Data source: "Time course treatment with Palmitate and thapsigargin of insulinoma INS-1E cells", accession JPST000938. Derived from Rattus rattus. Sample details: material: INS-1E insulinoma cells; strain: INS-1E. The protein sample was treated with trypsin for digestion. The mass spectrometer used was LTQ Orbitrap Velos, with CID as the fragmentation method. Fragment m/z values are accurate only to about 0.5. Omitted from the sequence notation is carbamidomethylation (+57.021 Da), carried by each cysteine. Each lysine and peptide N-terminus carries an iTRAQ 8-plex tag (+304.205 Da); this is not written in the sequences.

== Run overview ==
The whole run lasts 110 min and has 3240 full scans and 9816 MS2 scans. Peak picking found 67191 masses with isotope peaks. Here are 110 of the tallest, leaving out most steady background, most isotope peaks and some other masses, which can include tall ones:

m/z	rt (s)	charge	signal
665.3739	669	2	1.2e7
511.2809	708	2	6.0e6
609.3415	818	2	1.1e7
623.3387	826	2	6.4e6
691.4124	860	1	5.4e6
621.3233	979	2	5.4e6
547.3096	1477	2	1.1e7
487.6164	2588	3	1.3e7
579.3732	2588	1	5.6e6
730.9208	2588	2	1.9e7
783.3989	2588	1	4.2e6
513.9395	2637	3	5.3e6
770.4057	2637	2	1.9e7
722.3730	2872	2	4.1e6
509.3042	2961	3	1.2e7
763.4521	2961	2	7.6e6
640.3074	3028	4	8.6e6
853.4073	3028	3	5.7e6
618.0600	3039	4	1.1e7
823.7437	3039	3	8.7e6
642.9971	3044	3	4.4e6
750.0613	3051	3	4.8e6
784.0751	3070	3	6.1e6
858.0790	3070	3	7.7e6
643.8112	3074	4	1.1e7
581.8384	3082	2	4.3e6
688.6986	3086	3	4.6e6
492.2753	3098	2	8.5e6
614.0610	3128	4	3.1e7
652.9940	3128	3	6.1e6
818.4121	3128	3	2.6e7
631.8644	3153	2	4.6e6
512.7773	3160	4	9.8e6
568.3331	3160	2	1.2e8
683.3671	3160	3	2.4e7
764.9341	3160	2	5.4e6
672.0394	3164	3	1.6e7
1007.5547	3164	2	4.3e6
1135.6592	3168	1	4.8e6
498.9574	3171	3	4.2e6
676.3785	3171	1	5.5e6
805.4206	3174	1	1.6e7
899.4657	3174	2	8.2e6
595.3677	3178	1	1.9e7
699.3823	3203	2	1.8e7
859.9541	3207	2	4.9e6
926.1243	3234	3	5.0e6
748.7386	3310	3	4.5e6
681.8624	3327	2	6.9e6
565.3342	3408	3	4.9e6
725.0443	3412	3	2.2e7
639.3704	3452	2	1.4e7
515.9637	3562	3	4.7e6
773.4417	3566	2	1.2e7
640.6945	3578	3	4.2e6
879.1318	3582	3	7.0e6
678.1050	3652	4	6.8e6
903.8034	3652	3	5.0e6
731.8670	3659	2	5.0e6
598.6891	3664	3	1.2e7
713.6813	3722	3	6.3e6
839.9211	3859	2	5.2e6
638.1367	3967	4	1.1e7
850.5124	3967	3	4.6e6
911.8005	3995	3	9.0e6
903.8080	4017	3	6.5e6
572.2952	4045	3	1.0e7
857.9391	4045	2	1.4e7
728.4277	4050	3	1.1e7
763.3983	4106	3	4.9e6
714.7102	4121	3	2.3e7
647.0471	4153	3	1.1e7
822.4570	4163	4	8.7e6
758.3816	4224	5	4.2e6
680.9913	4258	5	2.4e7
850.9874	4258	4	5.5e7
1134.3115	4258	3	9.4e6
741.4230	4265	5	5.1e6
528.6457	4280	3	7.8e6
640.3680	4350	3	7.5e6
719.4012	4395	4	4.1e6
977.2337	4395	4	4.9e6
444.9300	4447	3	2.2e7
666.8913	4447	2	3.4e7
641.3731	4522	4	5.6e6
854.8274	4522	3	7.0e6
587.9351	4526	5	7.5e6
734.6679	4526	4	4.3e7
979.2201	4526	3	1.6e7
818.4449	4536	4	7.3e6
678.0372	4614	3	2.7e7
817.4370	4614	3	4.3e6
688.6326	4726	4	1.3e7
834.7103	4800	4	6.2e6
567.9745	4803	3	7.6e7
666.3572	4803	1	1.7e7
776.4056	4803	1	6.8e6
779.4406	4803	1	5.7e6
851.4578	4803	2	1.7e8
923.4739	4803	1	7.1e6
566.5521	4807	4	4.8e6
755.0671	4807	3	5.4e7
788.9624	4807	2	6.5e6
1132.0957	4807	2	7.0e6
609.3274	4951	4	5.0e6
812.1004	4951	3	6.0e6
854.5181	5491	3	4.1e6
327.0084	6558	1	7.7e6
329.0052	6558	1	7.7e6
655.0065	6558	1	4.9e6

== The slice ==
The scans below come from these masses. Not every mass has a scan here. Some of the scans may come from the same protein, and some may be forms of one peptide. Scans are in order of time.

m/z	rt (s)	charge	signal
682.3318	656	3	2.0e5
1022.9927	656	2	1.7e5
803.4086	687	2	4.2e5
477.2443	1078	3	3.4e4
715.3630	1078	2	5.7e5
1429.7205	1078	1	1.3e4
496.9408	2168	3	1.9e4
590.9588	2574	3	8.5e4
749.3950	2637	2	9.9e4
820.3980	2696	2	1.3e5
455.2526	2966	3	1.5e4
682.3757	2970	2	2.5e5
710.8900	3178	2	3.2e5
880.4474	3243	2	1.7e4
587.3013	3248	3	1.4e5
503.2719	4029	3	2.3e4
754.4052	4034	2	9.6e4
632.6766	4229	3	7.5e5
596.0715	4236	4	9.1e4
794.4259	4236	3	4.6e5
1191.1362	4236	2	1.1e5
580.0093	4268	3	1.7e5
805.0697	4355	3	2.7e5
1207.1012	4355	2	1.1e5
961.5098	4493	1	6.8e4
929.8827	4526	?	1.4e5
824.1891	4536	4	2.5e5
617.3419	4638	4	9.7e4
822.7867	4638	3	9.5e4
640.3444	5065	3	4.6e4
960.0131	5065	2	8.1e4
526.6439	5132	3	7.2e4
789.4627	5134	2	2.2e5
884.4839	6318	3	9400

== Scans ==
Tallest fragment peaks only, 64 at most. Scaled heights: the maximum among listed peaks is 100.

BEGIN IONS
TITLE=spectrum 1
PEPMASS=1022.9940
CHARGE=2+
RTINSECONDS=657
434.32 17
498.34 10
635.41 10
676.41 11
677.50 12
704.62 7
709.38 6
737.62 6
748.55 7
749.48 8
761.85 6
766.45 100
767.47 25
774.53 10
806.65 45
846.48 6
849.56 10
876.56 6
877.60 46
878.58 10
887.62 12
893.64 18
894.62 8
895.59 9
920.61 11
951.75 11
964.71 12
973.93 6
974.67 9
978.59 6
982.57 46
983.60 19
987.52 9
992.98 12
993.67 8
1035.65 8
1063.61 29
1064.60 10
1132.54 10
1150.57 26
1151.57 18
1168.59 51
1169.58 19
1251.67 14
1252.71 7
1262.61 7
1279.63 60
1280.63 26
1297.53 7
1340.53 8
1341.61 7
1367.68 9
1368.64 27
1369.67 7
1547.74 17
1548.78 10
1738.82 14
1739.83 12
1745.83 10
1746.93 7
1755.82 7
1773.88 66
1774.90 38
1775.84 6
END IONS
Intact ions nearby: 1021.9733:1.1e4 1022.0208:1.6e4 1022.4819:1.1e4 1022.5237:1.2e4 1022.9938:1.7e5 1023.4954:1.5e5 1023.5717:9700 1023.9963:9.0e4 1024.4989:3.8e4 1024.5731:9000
Fragment ions: b1 at 434.32; y4 at 498.34; b3 at 677.50; y6 at 709.38; b4 at 748.55; y7-NH3 at 749.48; y7 at 766.45; y7 isotope at 767.47; b12++ at 774.53; y15++ at 806.65; a5 at 849.56; b5 at 877.60; b5 isotope at 878.58; b14++ at 887.62; y8 at 895.59; y9 at 982.57; y9 isotope at 983.60; a7 at 1035.65; b7 at 1063.61; b7 isotope at 1064.60; b8-H2O at 1132.54; b8 at 1150.57; y11 at 1168.59; y11 isotope at 1169.58; a9 at 1251.67; b9-NH3 at 1262.61; b9 at 1279.63; y12 at 1297.53; y13 at 1368.64; y13 isotope at 1369.67; b12 at 1547.74; b12 isotope at 1548.78; b14-H2O at 1755.82; b14 at 1773.88; b14 isotope at 1774.90
Rank 1: ESRAEGESEGPNPEPR (confidence 99%)

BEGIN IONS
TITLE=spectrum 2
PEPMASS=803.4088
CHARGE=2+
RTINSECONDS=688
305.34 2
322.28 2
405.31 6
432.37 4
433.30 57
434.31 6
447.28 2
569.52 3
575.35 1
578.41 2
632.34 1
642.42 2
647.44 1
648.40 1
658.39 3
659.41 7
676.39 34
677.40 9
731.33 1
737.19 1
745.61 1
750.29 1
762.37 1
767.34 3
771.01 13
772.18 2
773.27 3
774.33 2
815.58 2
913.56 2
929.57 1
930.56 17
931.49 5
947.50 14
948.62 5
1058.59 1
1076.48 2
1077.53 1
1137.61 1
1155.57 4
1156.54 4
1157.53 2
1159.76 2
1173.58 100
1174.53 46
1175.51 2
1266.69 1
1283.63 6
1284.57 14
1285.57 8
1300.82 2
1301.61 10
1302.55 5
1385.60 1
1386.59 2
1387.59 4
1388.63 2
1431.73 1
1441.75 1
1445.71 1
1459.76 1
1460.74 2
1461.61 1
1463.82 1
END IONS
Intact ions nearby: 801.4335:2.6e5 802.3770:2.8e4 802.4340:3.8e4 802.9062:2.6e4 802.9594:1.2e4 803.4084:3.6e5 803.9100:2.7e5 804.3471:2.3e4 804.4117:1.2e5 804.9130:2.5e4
Fragment ions: a1 at 405.31; b1 at 433.30; b1 isotope at 434.31; y4 at 447.28; y5 at 575.35; y11-H2O++ at 578.41; y6-H2O at 658.39; b3 at 659.41; y6 at 676.39; y6 isotope at 677.40; y7-H2O at 773.27; b6-NH3 at 913.56; b6 at 930.56; b6 isotope at 931.49; y9 at 947.50; y9 isotope at 948.62; y10 at 1076.48; y10 isotope at 1077.53; y11-H2O at 1155.57; y11-NH3 at 1156.54; y11-NH3 isotope at 1157.53; y11 at 1173.58; y11 isotope at 1174.53; b11 at 1431.73
Rank 1: QPEGVDTQGTNR (confidence 99%)

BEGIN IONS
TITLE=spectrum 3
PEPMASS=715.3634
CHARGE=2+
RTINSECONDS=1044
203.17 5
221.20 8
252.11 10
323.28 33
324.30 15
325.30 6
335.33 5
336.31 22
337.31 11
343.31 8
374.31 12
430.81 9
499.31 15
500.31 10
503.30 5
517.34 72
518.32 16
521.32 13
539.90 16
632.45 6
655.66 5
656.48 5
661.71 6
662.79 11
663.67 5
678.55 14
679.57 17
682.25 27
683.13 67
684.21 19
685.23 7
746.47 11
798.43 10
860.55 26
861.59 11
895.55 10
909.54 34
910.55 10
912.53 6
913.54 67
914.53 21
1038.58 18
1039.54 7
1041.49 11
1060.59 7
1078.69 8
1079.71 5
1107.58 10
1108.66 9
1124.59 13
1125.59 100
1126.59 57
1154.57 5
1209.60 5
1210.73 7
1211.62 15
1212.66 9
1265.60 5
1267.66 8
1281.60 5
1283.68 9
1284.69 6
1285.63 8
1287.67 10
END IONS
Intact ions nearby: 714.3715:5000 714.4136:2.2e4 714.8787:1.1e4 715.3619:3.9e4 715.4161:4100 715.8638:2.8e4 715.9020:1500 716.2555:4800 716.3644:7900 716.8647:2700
Fragment ions: y4-H2O at 499.31; b2-H2O at 503.30; y4 at 517.34; y4 isotope at 518.32; b2 at 521.32; y5 at 632.45; y6 at 746.47; b4 at 798.43; b5-H2O at 895.55; y7 at 909.54; y7 isotope at 910.55; b5 at 913.54; b5 isotope at 914.53; y8 at 1038.58; y8 isotope at 1039.54; b6 at 1041.49; b7 at 1154.57
Rank 1: SEYNDQLTR (confidence 99%)

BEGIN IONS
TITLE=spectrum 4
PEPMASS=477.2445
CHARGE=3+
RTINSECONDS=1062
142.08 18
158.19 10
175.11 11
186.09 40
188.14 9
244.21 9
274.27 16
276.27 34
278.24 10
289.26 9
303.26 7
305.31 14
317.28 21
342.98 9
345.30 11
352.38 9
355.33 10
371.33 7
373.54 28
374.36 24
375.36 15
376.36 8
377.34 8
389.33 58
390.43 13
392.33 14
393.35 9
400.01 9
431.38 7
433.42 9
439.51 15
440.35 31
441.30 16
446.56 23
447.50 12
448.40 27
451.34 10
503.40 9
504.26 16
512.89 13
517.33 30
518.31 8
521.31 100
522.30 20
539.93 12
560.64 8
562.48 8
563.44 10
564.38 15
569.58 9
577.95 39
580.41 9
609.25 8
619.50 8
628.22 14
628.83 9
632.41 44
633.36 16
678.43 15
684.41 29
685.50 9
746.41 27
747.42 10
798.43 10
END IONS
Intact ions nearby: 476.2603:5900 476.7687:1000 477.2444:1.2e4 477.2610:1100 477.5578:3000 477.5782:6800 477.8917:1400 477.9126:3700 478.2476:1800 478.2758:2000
The same neutral mass as scan 3, at another charge and at about the same time. Recurring here: scan 3's b4, y4, y5 and y6.
Fragment ions: y1-NH3 at 158.19; y1 at 175.11; y2 at 276.27; y3-H2O at 371.33; y3 at 389.33; y3 isotope at 390.43; b1 at 392.33; b4++ at 400.01; y4 at 517.33; y4 isotope at 518.31; b2 or b6++ at 521.31; b7++ at 577.95; y5 at 632.41; y5 isotope at 633.36; b3 at 684.41; b3 isotope at 685.50; y6 at 746.41; y6 isotope at 747.42; b4 at 798.43
Rank 1: SEYNDQLTR (confidence 99%)

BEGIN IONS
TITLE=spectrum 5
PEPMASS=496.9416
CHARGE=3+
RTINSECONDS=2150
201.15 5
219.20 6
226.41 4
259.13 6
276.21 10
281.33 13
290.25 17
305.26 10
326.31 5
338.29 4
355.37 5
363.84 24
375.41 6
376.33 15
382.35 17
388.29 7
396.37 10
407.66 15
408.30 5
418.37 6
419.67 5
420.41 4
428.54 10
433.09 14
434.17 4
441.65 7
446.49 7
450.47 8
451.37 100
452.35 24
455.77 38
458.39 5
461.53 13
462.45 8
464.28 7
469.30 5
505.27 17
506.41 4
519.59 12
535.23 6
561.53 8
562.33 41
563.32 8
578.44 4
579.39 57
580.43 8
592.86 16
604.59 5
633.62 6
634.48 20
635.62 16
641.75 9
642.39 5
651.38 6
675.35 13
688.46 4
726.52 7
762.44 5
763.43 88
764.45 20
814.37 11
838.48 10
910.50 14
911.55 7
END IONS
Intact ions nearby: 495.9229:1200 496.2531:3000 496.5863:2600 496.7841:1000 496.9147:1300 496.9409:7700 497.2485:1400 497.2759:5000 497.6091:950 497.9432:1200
Fragment ions: none
Rank 1: no reliable match

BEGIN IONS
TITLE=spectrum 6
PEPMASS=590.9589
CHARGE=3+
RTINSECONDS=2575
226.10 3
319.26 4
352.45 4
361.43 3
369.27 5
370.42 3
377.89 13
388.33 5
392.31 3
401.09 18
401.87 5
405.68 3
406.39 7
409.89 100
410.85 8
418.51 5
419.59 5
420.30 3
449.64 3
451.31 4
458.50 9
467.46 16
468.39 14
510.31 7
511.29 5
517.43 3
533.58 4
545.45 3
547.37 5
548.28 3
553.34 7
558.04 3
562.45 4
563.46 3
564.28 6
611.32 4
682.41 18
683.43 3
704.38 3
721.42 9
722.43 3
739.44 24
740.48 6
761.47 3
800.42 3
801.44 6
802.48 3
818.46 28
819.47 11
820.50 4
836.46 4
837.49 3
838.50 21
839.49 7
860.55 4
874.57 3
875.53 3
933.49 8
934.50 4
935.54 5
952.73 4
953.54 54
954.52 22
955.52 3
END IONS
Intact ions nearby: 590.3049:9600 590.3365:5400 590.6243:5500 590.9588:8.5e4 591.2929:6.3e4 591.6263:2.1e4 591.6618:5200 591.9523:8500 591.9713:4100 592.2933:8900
Fragment ions: b1 at 406.39; y7++ at 409.89; y8-H2O++ at 458.50; y8++ at 467.46; y4 at 510.31; y10++ at 545.45; b2 at 553.34; b3 at 682.41; y6 at 721.42; y6 isotope at 722.43; b4 at 739.44; b4 isotope at 740.48; y7 at 818.46; y7 isotope at 819.47; b5 at 838.50; b5 isotope at 839.49; y8 at 933.49; y8 isotope at 934.50; b6-H2O at 935.54; b6 at 953.54; b6 isotope at 954.52
Rank 1: TFEGVDPQT(-h2o)TSM(ox)R (confidence 70%); alternatively TFEGVDPQTT(-h2o)SM(ox)R (confidence 10%)

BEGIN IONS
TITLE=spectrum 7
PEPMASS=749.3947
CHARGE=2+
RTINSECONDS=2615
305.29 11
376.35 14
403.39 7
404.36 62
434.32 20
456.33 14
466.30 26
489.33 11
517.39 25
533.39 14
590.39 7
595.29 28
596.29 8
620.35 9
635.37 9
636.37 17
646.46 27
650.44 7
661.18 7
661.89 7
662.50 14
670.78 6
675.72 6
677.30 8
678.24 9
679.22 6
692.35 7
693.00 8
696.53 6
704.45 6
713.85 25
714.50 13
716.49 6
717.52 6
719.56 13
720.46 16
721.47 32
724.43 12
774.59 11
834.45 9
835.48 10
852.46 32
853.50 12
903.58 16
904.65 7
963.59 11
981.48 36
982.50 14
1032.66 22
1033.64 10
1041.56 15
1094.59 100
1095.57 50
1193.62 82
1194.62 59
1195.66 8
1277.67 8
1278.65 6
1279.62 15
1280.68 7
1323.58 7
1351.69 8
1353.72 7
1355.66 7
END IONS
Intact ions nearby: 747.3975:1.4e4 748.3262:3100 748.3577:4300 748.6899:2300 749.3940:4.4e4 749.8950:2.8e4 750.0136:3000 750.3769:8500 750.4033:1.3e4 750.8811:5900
Fragment ions: a1 at 376.35; b1 at 404.36; y3 at 466.30; a2 at 489.33; b2 at 517.39; y4 at 595.29; y4 isotope at 596.29; b3 at 646.46; y5 at 724.43; b4 at 774.59; y6-H2O at 834.45; y6-NH3 at 835.48; y6 at 852.46; y6 isotope at 853.50; b5 at 903.58; b5 isotope at 904.65; y7 at 981.48; y7 isotope at 982.50; b6 at 1032.66; b6 isotope at 1033.64; y8 at 1094.59; y8 isotope at 1095.57
Rank 1: VLEQEEYQR (confidence 99%)

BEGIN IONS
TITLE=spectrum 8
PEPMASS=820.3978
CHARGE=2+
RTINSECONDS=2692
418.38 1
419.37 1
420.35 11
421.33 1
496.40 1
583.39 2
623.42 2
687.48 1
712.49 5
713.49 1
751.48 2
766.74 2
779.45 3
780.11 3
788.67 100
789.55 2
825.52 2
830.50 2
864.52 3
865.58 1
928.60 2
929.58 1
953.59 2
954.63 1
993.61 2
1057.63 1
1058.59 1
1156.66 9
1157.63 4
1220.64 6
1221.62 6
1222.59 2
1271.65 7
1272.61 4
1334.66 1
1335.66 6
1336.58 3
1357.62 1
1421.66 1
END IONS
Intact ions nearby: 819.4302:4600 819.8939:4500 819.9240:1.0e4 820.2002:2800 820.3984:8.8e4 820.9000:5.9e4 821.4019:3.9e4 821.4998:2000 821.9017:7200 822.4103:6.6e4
Fragment ions: b1 at 420.35; b3 at 712.49; b3 isotope at 713.49; b4 at 825.52; y7 at 928.60; y7 isotope at 929.58; b5 at 953.59; b5 isotope at 954.63; y9 at 1220.64; y9 isotope at 1221.62
Rank 1: DYELQTM(ox)TYR (confidence 90%)

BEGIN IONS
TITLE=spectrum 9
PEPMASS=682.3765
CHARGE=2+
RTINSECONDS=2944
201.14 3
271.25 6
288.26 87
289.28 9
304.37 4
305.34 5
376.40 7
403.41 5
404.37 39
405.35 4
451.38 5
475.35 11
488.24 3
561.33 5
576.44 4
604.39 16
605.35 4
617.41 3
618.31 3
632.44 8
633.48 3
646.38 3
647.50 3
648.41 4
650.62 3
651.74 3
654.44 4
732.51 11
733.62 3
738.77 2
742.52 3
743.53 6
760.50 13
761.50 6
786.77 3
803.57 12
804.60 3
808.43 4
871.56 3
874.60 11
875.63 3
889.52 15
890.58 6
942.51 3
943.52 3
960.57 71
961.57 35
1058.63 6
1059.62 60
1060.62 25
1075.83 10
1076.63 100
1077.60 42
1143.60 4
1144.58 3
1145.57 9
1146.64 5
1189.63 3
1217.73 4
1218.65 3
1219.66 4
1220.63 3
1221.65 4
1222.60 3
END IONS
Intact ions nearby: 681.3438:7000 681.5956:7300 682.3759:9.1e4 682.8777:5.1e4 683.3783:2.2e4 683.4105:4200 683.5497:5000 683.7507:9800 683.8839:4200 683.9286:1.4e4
Fragment ions: y2-NH3 at 271.25; y2 at 288.26; a1 at 376.40; y3 at 403.41; b1 at 404.37; b1 isotope at 405.35; b2 at 475.35; y5 at 561.33; a3 at 576.44; b3 at 604.39; b3 isotope at 605.35; y6 at 632.44; y6 isotope at 633.48; b4 at 732.51; b4 isotope at 733.62; y7-H2O at 742.52; y7-NH3 at 743.53; y7 at 760.50; y7 isotope at 761.50; b5 at 803.57; b5 isotope at 804.60; y8-H2O at 871.56; b6 at 874.60; b6 isotope at 875.63; y8 at 889.52; y8 isotope at 890.58; y9-H2O at 942.51; y9 at 960.57; b8-H2O at 1058.63; b8-NH3 at 1059.62; b8-NH3 isotope at 1060.62; b8 at 1076.63; b8 isotope at 1077.60; b9 at 1189.63
Rank 1: VAEQAASDLR (confidence 99%)

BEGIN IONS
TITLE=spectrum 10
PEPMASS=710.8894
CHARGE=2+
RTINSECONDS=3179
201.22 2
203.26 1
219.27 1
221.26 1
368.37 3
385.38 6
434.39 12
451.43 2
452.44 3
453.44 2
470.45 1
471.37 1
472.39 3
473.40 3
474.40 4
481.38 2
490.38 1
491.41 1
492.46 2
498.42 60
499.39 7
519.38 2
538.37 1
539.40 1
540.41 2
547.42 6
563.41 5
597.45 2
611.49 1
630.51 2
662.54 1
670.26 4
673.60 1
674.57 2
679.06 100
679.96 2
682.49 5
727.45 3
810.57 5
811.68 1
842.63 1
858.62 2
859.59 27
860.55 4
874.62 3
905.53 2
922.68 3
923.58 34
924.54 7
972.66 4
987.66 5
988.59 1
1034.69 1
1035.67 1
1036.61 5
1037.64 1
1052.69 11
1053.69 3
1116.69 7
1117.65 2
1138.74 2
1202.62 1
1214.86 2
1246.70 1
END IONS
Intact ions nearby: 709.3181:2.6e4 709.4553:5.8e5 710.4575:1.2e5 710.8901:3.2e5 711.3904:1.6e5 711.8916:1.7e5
Fragment ions: y3-NH3 at 368.37; y3 at 385.38; b1 at 434.39; y4 at 498.42; y4 isotope at 499.39; b2 at 547.42; y6 at 727.45; y7 at 874.62; b5 at 923.58; b5 isotope at 924.54; y8 at 987.66; y8 isotope at 988.59; b6 at 1036.61; b6 isotope at 1037.64; b7-NH3 at 1116.69; b7-NH3 isotope at 1117.65
Rank 1: EIM(ox)NDIPIR (confidence 99%)

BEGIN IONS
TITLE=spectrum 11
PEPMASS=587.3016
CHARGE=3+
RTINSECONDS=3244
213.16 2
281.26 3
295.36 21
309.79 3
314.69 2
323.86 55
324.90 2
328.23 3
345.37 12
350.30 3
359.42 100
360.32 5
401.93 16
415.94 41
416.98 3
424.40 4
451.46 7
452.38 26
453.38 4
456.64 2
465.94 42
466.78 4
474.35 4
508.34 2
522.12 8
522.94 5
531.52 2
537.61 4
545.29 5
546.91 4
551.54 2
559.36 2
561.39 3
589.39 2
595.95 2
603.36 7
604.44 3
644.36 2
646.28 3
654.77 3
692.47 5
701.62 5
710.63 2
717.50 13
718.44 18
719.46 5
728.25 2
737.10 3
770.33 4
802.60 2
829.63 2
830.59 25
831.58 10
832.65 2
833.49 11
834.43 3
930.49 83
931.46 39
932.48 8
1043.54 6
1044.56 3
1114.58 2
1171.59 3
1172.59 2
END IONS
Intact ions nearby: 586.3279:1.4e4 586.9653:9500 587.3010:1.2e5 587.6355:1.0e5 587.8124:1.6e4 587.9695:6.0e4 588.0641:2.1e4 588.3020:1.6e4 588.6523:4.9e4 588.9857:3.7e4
Fragment ions: b2++ at 295.36; b3++ at 323.86; y3 at 359.42; y3 isotope at 360.32; b5++ at 415.94; a1 at 424.40; b1 at 452.38; b1 isotope at 453.38; y8++ at 465.94; y4 at 474.35; b7++ at 522.12; a2 at 561.39; b2 at 589.39; y5 at 603.36; y5 isotope at 604.44; b10++ at 701.62; b4 at 717.50; y6 at 718.44; y6 isotope at 719.46; b11++ at 737.10; b5 at 830.59; b5 isotope at 831.58; y7 at 833.49; y7 isotope at 834.43; y8 at 930.49; y8 isotope at 931.46; y9 at 1043.54; y9 isotope at 1044.56; y10 at 1114.58; y11 at 1171.59; y11 isotope at 1172.59
Rank 1: FHGALPDDEDALR (confidence 99%)

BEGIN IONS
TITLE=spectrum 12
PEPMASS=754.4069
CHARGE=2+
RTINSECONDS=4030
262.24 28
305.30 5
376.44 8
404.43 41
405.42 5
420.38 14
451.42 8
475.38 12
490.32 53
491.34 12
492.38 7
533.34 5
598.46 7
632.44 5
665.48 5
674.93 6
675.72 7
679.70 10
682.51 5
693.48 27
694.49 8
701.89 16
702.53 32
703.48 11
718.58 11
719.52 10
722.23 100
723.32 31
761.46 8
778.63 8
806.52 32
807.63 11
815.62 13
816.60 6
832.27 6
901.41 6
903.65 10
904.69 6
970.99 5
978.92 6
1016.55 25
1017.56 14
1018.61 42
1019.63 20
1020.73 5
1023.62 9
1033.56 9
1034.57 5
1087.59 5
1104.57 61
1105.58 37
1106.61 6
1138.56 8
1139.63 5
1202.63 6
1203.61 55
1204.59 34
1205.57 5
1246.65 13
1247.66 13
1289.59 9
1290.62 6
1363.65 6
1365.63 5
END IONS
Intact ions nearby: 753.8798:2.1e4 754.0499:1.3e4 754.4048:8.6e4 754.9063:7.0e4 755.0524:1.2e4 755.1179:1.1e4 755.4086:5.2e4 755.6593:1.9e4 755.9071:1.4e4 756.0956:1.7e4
Fragment ions: y2 at 262.24; a1 at 376.44; b1 at 404.43; b1 isotope at 405.42; b2 at 475.38; y4 at 490.32; y4 isotope at 491.34; a3 at 665.48; b3 at 693.48; b3 isotope at 694.49; y6 at 702.53; y6 isotope at 703.48; a4 at 778.63; b4 at 806.52; b4 isotope at 807.63; y7 at 815.62; y7 isotope at 816.60; b5 at 903.65; b5 isotope at 904.69; y8-NH3 at 1016.55; y8-NH3 isotope at 1017.56; b6 at 1018.61; b6 isotope at 1019.63; y8 at 1033.56; y8 isotope at 1034.57; y9-NH3 at 1087.59; y9 at 1104.57; y9 isotope at 1105.58; b8 at 1246.65; b8 isotope at 1247.66
Rank 1: VAW(diox)IPDVESR (confidence 90%)

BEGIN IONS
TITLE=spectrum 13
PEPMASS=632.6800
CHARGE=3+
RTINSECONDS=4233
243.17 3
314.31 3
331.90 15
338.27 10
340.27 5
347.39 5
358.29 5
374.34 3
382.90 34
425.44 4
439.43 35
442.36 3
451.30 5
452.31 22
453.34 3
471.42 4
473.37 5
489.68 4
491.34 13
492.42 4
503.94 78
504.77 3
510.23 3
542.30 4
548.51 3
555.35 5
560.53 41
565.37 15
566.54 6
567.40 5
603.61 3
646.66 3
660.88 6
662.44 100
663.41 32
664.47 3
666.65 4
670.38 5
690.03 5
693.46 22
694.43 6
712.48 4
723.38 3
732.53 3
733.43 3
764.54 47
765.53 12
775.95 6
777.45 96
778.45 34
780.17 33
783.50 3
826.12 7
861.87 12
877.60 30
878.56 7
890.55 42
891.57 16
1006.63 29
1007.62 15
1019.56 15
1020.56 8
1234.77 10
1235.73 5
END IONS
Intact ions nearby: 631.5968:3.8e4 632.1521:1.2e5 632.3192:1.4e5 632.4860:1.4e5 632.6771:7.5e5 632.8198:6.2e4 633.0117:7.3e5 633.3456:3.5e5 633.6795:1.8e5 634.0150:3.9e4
Fragment ions: y5++ at 331.90; y2 at 338.27; b4++ at 382.90; b5++ at 439.43; y3 at 451.30; b1 at 452.31; b1 isotope at 453.34; b6++ at 503.94; y8++ at 510.23; b7++ at 560.53; y4 or b2 at 565.37; y5 at 662.44; y5 isotope at 663.41; b3 at 693.46; b3 isotope at 694.43; b4 at 764.54; b4 isotope at 765.53; y6 at 777.45; y6 isotope at 778.45; b11++ at 780.17; b12++ at 861.87; b5 at 877.60; b5 isotope at 878.56; y7 at 890.55; y7 isotope at 891.57; b6 at 1006.63; b6 isotope at 1007.62; y8 at 1019.56; y8 isotope at 1020.56; b8 at 1234.77; b8 isotope at 1235.73
Rank 1: M(ox)IQALELDPNLYR (confidence 99%)

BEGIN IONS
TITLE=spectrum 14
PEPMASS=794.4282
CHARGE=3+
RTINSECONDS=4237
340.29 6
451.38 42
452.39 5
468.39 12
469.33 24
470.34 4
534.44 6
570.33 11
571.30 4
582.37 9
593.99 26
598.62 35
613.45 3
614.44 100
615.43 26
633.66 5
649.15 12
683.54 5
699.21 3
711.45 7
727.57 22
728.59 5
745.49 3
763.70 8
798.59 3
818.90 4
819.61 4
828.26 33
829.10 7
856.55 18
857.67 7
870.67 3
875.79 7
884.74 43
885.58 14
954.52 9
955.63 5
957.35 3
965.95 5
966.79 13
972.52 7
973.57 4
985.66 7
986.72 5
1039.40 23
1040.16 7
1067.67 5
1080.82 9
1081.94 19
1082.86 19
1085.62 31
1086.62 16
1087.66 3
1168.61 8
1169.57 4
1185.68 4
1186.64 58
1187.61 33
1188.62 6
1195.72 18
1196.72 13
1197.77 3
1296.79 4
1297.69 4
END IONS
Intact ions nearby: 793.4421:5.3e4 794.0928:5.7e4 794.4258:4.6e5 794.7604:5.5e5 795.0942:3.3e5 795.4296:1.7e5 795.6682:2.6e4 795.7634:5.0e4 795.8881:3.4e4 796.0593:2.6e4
Fragment ions: y1 at 451.38; y1 isotope at 452.39; b1 at 468.39; b8-H2O++ at 534.44; b3 at 582.37; b9++ at 593.99; y7++ at 598.62; y2 at 614.44; y2 isotope at 615.43; y8++ at 649.15; b4 at 711.45; y3 at 727.57; y3 isotope at 728.59; b12++ at 763.70; b5 at 798.59; b13++ at 828.26; y4 at 856.55; y4 isotope at 857.67; b14++ at 884.74; b7-H2O at 954.52; b7-H2O isotope at 955.63; b15++ at 965.95; b7 at 972.52; b7 isotope at 973.57; y5 at 985.66; y5 isotope at 986.72; b8-H2O at 1067.67; b8 at 1085.62; b8 isotope at 1086.62; b9-H2O at 1168.61; b9-H2O isotope at 1169.57; b9 at 1186.64; b9 isotope at 1187.61; y7 at 1195.72; y7 isotope at 1196.72; y8 at 1296.79
Rank 1: YGGESSSITPLEELYK (confidence 99%)

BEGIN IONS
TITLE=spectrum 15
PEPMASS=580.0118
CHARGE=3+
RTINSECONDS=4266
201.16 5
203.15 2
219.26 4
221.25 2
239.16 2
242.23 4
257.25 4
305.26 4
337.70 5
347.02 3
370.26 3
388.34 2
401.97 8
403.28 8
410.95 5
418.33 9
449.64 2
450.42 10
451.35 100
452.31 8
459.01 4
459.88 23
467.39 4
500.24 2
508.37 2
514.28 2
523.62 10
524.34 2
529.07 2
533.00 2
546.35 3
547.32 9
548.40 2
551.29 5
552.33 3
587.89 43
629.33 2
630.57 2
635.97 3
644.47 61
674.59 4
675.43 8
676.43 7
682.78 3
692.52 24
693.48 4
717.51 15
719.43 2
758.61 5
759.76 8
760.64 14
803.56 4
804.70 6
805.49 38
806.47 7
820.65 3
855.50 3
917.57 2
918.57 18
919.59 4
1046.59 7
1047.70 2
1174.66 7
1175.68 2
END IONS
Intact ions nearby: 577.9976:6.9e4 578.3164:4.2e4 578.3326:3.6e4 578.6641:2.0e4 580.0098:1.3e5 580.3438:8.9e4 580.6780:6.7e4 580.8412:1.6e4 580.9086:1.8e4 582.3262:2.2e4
Fragment ions: y4-H2O++ at 401.97; b4++ at 403.28; y4++ at 410.95; b1 at 418.33; y1 at 451.35; y1 isotope at 452.31; b5++ at 459.88; y5++ at 467.39; b6++ or y6-NH3++ at 523.62; b2 at 547.32; b2 isotope at 548.40; b7++ at 587.89; b8++ at 644.47; y3-NH3 at 675.43; y3 at 692.52; y3 isotope at 693.48; y4-NH3 at 803.56; b4 at 805.49; b4 isotope at 806.47; y4 at 820.65; b5 at 918.57; b5 isotope at 919.59; b6 at 1046.59; b6 isotope at 1047.70; b7 at 1174.66; b7 isotope at 1175.68
Rank 1: LEEELQQLK (confidence 98%)

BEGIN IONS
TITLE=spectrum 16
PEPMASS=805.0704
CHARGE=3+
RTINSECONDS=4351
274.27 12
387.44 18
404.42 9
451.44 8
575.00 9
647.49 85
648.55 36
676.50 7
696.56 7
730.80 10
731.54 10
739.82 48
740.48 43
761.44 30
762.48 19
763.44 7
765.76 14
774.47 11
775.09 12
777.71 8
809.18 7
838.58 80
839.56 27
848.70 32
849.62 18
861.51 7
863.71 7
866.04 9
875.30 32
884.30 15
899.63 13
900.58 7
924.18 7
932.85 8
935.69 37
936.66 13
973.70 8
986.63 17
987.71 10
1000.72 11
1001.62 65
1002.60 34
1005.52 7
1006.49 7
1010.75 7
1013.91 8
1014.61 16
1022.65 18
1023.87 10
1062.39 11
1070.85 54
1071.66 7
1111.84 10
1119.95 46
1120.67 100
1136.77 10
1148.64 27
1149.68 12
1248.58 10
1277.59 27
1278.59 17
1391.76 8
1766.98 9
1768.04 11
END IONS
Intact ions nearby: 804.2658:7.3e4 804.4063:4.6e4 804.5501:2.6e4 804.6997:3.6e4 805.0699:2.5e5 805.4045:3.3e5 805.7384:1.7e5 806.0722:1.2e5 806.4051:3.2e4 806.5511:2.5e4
Fragment ions: y2 at 274.27; y3 at 387.44; b1 at 404.42; b7++ at 575.00; y5 at 647.49; y5 isotope at 648.55; b9++ at 696.56; b10++ at 739.82; y6 at 761.44; y6 isotope at 762.48; b11-H2O++ at 774.47; b5 at 838.58; b5 isotope at 839.56; y7 at 848.70; y7 isotope at 849.62; b13-H2O++ at 875.30; b13++ at 884.30; b14++ at 932.85; y8 at 935.69; y8 isotope at 936.66; a6 at 973.70; b6 at 1001.62; b6 isotope at 1002.60; b15++ at 1013.91; y9 at 1022.65; b16++ at 1070.85; b17++ at 1119.95; y10 at 1136.77; b7 at 1148.64; b7 isotope at 1149.68; b8 at 1277.59; b8 isotope at 1278.59; b9 at 1391.76; b13 at 1766.98; b13 isotope at 1768.04
Rank 1: VGDYVYFENSSSNPYLVR (confidence 99%)

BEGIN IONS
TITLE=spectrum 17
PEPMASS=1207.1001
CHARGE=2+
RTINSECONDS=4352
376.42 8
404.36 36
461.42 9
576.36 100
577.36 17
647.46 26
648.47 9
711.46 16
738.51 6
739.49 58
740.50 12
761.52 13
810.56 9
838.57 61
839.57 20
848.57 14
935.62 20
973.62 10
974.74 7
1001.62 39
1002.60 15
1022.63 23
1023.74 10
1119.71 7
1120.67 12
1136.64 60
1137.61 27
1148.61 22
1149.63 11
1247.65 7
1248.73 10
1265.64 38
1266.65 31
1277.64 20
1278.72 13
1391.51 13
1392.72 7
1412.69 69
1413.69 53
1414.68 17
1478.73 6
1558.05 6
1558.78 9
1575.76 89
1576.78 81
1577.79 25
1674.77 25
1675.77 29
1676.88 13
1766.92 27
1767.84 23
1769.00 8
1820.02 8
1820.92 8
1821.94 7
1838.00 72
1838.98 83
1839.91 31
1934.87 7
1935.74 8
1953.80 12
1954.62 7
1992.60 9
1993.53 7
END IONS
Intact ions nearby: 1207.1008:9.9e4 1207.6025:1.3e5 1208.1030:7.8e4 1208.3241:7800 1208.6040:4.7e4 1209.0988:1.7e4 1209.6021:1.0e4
Same neutral mass as scan 16, in a different charge state and at about the same time. Shared peaks include that scan's b8, b13, y5, y6, y7, y8, y9 and y10.
Fragment ions: a1 at 376.42; b1 at 404.36; b2 at 461.42; b3 at 576.36; b3 isotope at 577.36; y5 at 647.46; y5 isotope at 648.47; a4 at 711.46; b4 at 739.49; b4 isotope at 740.50; y6 at 761.52; a5 at 810.56; b5 at 838.57; b5 isotope at 839.57; y7 at 848.57; y8 at 935.62; a6 at 973.62; b6 at 1001.62; b6 isotope at 1002.60; y9 at 1022.63; y9 isotope at 1023.74; y10-NH3 at 1119.71; a7 at 1120.67; y10 at 1136.64; y10 isotope at 1137.61; b7 at 1148.61; b7 isotope at 1149.63; y11-H2O at 1247.65; y11-NH3 at 1248.73; y11 at 1265.64; y11 isotope at 1266.65; b8 at 1277.64; b8 isotope at 1278.72; y12 at 1412.69; y12 isotope at 1413.69; b10 at 1478.73; y13-NH3 at 1558.78; y13 at 1575.76; y13 isotope at 1576.78; y14 at 1674.77; y14 isotope at 1675.77; b13 at 1766.92; b13 isotope at 1767.84; y15-H2O at 1820.02; y15 at 1838.00; y15 isotope at 1838.98; y16-H2O at 1934.87; y16-H2O isotope at 1935.74
Rank 1: VGDYVYFENSSSNPYLVR (confidence 99%)

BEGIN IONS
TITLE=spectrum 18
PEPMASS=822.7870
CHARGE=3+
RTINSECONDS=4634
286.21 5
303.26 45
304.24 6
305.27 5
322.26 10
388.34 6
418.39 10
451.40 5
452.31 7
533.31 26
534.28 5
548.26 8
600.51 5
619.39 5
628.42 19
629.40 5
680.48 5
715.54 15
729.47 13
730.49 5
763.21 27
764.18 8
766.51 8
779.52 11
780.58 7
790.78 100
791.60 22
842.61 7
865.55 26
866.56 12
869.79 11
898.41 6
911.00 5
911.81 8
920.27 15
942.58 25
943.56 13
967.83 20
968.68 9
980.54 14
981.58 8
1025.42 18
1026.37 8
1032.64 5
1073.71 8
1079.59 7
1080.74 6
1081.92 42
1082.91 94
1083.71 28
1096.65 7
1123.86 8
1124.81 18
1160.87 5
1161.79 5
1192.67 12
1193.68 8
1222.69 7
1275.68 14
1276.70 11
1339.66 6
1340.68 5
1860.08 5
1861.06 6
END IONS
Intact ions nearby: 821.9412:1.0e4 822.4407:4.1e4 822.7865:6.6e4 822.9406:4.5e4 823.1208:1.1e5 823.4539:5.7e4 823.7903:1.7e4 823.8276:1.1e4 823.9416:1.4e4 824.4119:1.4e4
Fragment ions: y2-NH3 at 286.21; y2 at 303.26; b1 at 418.39; b2 at 533.31; b2 isotope at 534.28; y5 at 628.42; y5 isotope at 629.40; b3 at 680.48; y6 at 729.47; y6 isotope at 730.49; y10++ at 763.21; y7 at 842.61; b9++ at 869.79; b10-H2O++ at 911.00; b10++ at 920.27; b5 at 942.58; b5 isotope at 943.56; y13++ at 967.83; b12++ or y14++ at 1025.42; b13-H2O++ at 1073.71; b13++ at 1082.91; b7 at 1192.67; b7 isotope at 1193.68
Rank 1: IDFFDYSKLTPLDQR (confidence 99%)

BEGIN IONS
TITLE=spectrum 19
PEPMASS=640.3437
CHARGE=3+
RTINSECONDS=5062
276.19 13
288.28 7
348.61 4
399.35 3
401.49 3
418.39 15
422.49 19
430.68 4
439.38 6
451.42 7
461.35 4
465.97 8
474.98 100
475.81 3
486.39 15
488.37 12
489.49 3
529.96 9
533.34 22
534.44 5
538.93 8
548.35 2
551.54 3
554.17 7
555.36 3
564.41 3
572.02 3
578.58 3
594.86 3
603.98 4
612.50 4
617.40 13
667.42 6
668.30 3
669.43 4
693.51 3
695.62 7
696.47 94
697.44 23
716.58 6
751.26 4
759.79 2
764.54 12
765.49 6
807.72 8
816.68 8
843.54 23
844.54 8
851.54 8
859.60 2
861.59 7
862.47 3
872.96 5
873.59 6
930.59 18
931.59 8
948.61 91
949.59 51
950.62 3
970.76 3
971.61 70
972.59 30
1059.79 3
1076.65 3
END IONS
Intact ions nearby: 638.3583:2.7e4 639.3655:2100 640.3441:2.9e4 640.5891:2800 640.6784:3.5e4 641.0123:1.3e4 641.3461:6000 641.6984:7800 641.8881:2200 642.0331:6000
Fragment ions: y2 at 288.28; y3 at 401.49; b1 at 418.39; b4++ at 422.49; y8++ at 474.98; b5++ at 486.39; y4 at 488.37; y4 isotope at 489.49; y9-H2O++ at 529.96; b2 at 533.34; b2 isotope at 534.44; y9++ at 538.93; y10++ at 612.50; y5 at 617.40; b3 at 696.47; b3 isotope at 697.44; b9++ at 716.58; y6 at 764.54; y6 isotope at 765.49; b11-H2O++ at 807.72; b11++ at 816.68; b4 at 843.54; b4 isotope at 844.54; y7 at 851.54; y8-H2O at 930.59; y8 at 948.61; y8 isotope at 949.59; b5 at 971.61; b5 isotope at 972.59; y9 at 1076.65
Rank 1: LDYFQPSFESLIR (confidence 99%)

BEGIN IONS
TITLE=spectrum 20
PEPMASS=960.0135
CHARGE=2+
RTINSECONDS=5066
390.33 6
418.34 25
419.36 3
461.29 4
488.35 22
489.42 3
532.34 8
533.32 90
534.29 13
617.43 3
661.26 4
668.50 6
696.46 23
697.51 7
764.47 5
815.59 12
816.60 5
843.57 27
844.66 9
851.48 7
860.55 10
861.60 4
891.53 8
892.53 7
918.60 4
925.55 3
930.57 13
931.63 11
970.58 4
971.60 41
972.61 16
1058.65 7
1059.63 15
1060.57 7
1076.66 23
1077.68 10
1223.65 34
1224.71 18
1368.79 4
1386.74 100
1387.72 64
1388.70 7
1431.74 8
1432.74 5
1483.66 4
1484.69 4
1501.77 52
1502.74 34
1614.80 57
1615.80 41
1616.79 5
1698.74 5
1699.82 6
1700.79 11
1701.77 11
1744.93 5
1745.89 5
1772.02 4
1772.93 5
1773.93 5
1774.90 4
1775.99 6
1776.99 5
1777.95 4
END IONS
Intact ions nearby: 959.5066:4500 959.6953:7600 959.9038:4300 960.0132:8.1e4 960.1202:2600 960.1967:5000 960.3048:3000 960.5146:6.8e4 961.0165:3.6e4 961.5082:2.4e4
The same neutral mass as scan 19, at another charge and at about the same time. The peaks in common include scan 19's b3, b4, b5, y4, y5, y6, y7 and y9.
Fragment ions: a1 at 390.33; b1 at 418.34; b1 isotope at 419.36; y4 at 488.35; y4 isotope at 489.42; b2 at 533.32; b2 isotope at 534.29; y5 at 617.43; a3 at 668.50; b3 at 696.46; b3 isotope at 697.51; y6 at 764.47; a4 at 815.59; b4 at 843.57; b4 isotope at 844.66; y7 at 851.48; y8-H2O at 930.57; b5 at 971.60; b5 isotope at 972.61; y9-H2O at 1058.65; y9-NH3 at 1059.63; y9-NH3 isotope at 1060.57; y9 at 1076.66; y9 isotope at 1077.68; y10 at 1223.65; y10 isotope at 1224.71; y11-H2O at 1368.79; y11 at 1386.74; y11 isotope at 1387.72; b9 at 1431.74; b9 isotope at 1432.74; y12-H2O at 1483.66; y12-NH3 at 1484.69; y12 at 1501.77; y12 isotope at 1502.74; b11-NH3 at 1614.80; b11-NH3 isotope at 1615.80; b12 at 1744.93; b12 isotope at 1745.89
Rank 1: LDYFQPSFESLIR (confidence 99%)

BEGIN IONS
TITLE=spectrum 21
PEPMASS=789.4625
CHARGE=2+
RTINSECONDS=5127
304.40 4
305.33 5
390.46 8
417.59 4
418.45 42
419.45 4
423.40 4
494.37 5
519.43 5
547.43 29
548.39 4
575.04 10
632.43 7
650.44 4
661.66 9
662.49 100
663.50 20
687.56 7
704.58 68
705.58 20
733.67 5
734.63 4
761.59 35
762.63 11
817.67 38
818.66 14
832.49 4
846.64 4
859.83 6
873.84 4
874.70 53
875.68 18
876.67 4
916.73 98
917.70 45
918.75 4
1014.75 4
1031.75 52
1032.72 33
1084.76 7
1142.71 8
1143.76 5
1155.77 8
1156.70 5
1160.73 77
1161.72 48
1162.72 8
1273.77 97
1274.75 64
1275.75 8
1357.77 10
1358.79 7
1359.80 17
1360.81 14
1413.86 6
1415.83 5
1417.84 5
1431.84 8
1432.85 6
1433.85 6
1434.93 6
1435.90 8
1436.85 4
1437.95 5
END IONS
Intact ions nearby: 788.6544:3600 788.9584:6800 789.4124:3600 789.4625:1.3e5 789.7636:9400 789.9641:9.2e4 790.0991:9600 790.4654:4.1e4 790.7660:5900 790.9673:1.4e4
Fragment ions: y5++ at 304.40; a1 at 390.46; b1 at 418.45; b1 isotope at 419.45; y3 at 423.40; y4 at 494.37; a2 at 519.43; b2 at 547.43; b2 isotope at 548.39; b3 at 662.49; b3 isotope at 663.50; y6-NH3 at 687.56; y6 at 704.58; y6 isotope at 705.58; a4 at 733.67; b4 at 761.59; b4 isotope at 762.63; y7 at 817.67; y7 isotope at 818.66; a5 at 846.64; b5 at 874.70; b5 isotope at 875.68; y8 at 916.73; y8 isotope at 917.70; y9-NH3 at 1014.75; y9 at 1031.75; y9 isotope at 1032.72; b7 at 1084.76; y10-H2O at 1142.71; b8 at 1155.77; b8 isotope at 1156.70; y10 at 1160.73; y10 isotope at 1161.72
Rank 1: LEDVLPLAFTR (confidence 99%)

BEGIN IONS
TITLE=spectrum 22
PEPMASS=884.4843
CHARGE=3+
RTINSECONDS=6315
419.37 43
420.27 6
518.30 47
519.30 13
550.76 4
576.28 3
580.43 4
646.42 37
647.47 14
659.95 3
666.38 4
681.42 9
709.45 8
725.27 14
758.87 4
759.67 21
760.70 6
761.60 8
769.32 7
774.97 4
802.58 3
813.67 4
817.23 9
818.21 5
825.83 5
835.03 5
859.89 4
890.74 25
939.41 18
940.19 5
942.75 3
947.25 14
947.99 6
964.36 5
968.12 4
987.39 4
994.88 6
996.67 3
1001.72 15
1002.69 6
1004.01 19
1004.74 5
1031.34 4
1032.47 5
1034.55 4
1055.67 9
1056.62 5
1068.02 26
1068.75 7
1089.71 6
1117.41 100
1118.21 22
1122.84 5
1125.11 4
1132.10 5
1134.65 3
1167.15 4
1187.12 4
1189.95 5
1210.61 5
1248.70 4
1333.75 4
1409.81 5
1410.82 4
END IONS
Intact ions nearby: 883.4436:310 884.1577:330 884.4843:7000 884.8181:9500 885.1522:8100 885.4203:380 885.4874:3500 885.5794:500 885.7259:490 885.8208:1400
Fragment ions: none
Rank 1: unidentified

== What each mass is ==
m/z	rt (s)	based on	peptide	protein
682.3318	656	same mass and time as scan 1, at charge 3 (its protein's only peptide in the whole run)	ESRAEGESEGPNPEPR	Srsf4 (rests on one peptide)
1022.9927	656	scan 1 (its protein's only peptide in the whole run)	ESRAEGESEGPNPEPR	Srsf4 (rests on one peptide)
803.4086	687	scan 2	QPEGVDTQGTNR	Setd1a
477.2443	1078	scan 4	SEYNDQLTR	Cpt2
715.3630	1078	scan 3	SEYNDQLTR	Cpt2
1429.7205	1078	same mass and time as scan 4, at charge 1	SEYNDQLTR	Cpt2
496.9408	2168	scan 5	unassigned	-
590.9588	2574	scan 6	TFEGVDPQT(-h2o)TSM(ox)R (uncertain)	Gdi1, if the peptide is right
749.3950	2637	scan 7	VLEQEEYQR	Myh14
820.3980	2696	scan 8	DYELQTM(ox)TYR	Dst
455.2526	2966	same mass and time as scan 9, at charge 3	VAEQAASDLR	Myh14
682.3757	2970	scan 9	VAEQAASDLR	Myh14
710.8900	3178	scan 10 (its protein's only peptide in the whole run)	EIM(ox)NDIPIR	Pcif1 (rests on one peptide)
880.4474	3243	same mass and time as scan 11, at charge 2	FHGALPDDEDALR	Dst
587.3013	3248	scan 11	FHGALPDDEDALR	Dst
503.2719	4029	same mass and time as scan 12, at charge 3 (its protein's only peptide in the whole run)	VAW(diox)IPDVESR	Scg2 (rests on one peptide)
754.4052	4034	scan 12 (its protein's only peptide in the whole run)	VAW(diox)IPDVESR	Scg2 (rests on one peptide)
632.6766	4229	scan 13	M(ox)IQALELDPNLYR	Myh14
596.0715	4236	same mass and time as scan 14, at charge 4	YGGESSSITPLEELYK	Gdi1
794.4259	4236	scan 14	YGGESSSITPLEELYK	Gdi1
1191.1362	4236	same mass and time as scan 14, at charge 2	YGGESSSITPLEELYK	Gdi1
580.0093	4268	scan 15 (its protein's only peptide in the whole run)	LEEELQQLK	Ckap4 (rests on one peptide)
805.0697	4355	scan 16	VGDYVYFENSSSNPYLVR	Mta2
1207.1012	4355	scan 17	VGDYVYFENSSSNPYLVR	Mta2
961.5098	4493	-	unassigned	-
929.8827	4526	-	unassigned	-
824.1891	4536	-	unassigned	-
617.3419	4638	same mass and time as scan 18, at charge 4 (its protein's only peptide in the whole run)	IDFFDYSKLTPLDQR	Rnf216 (rests on one peptide)
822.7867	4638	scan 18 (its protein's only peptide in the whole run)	IDFFDYSKLTPLDQR	Rnf216 (rests on one peptide)
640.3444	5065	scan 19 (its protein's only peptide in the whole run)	LDYFQPSFESLIR	Bin3 (rests on one peptide)
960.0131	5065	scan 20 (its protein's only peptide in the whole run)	LDYFQPSFESLIR	Bin3 (rests on one peptide)
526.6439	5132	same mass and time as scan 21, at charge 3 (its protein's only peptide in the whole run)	LEDVLPLAFTR	Hp1bp3 (rests on one peptide)
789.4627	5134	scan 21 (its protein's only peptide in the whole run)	LEDVLPLAFTR	Hp1bp3 (rests on one peptide)
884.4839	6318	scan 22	unassigned	-

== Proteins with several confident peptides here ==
- Scans 7, 9 and 13: 3 peptides of Myosin heavy chain 14 (Myh14, A0A8I6A9A3, Rattus norvegicus). These scans cover residues 516-524, 812-824 and 1598-1607 of its 2041 residues.
- Scans 8 and 11: 2 peptides of Dystonin (Dst, A0A8I5ZQD4, Rattus norvegicus). These scans cover residues 1541-1550 and 7040-7052 of its 7701 residues.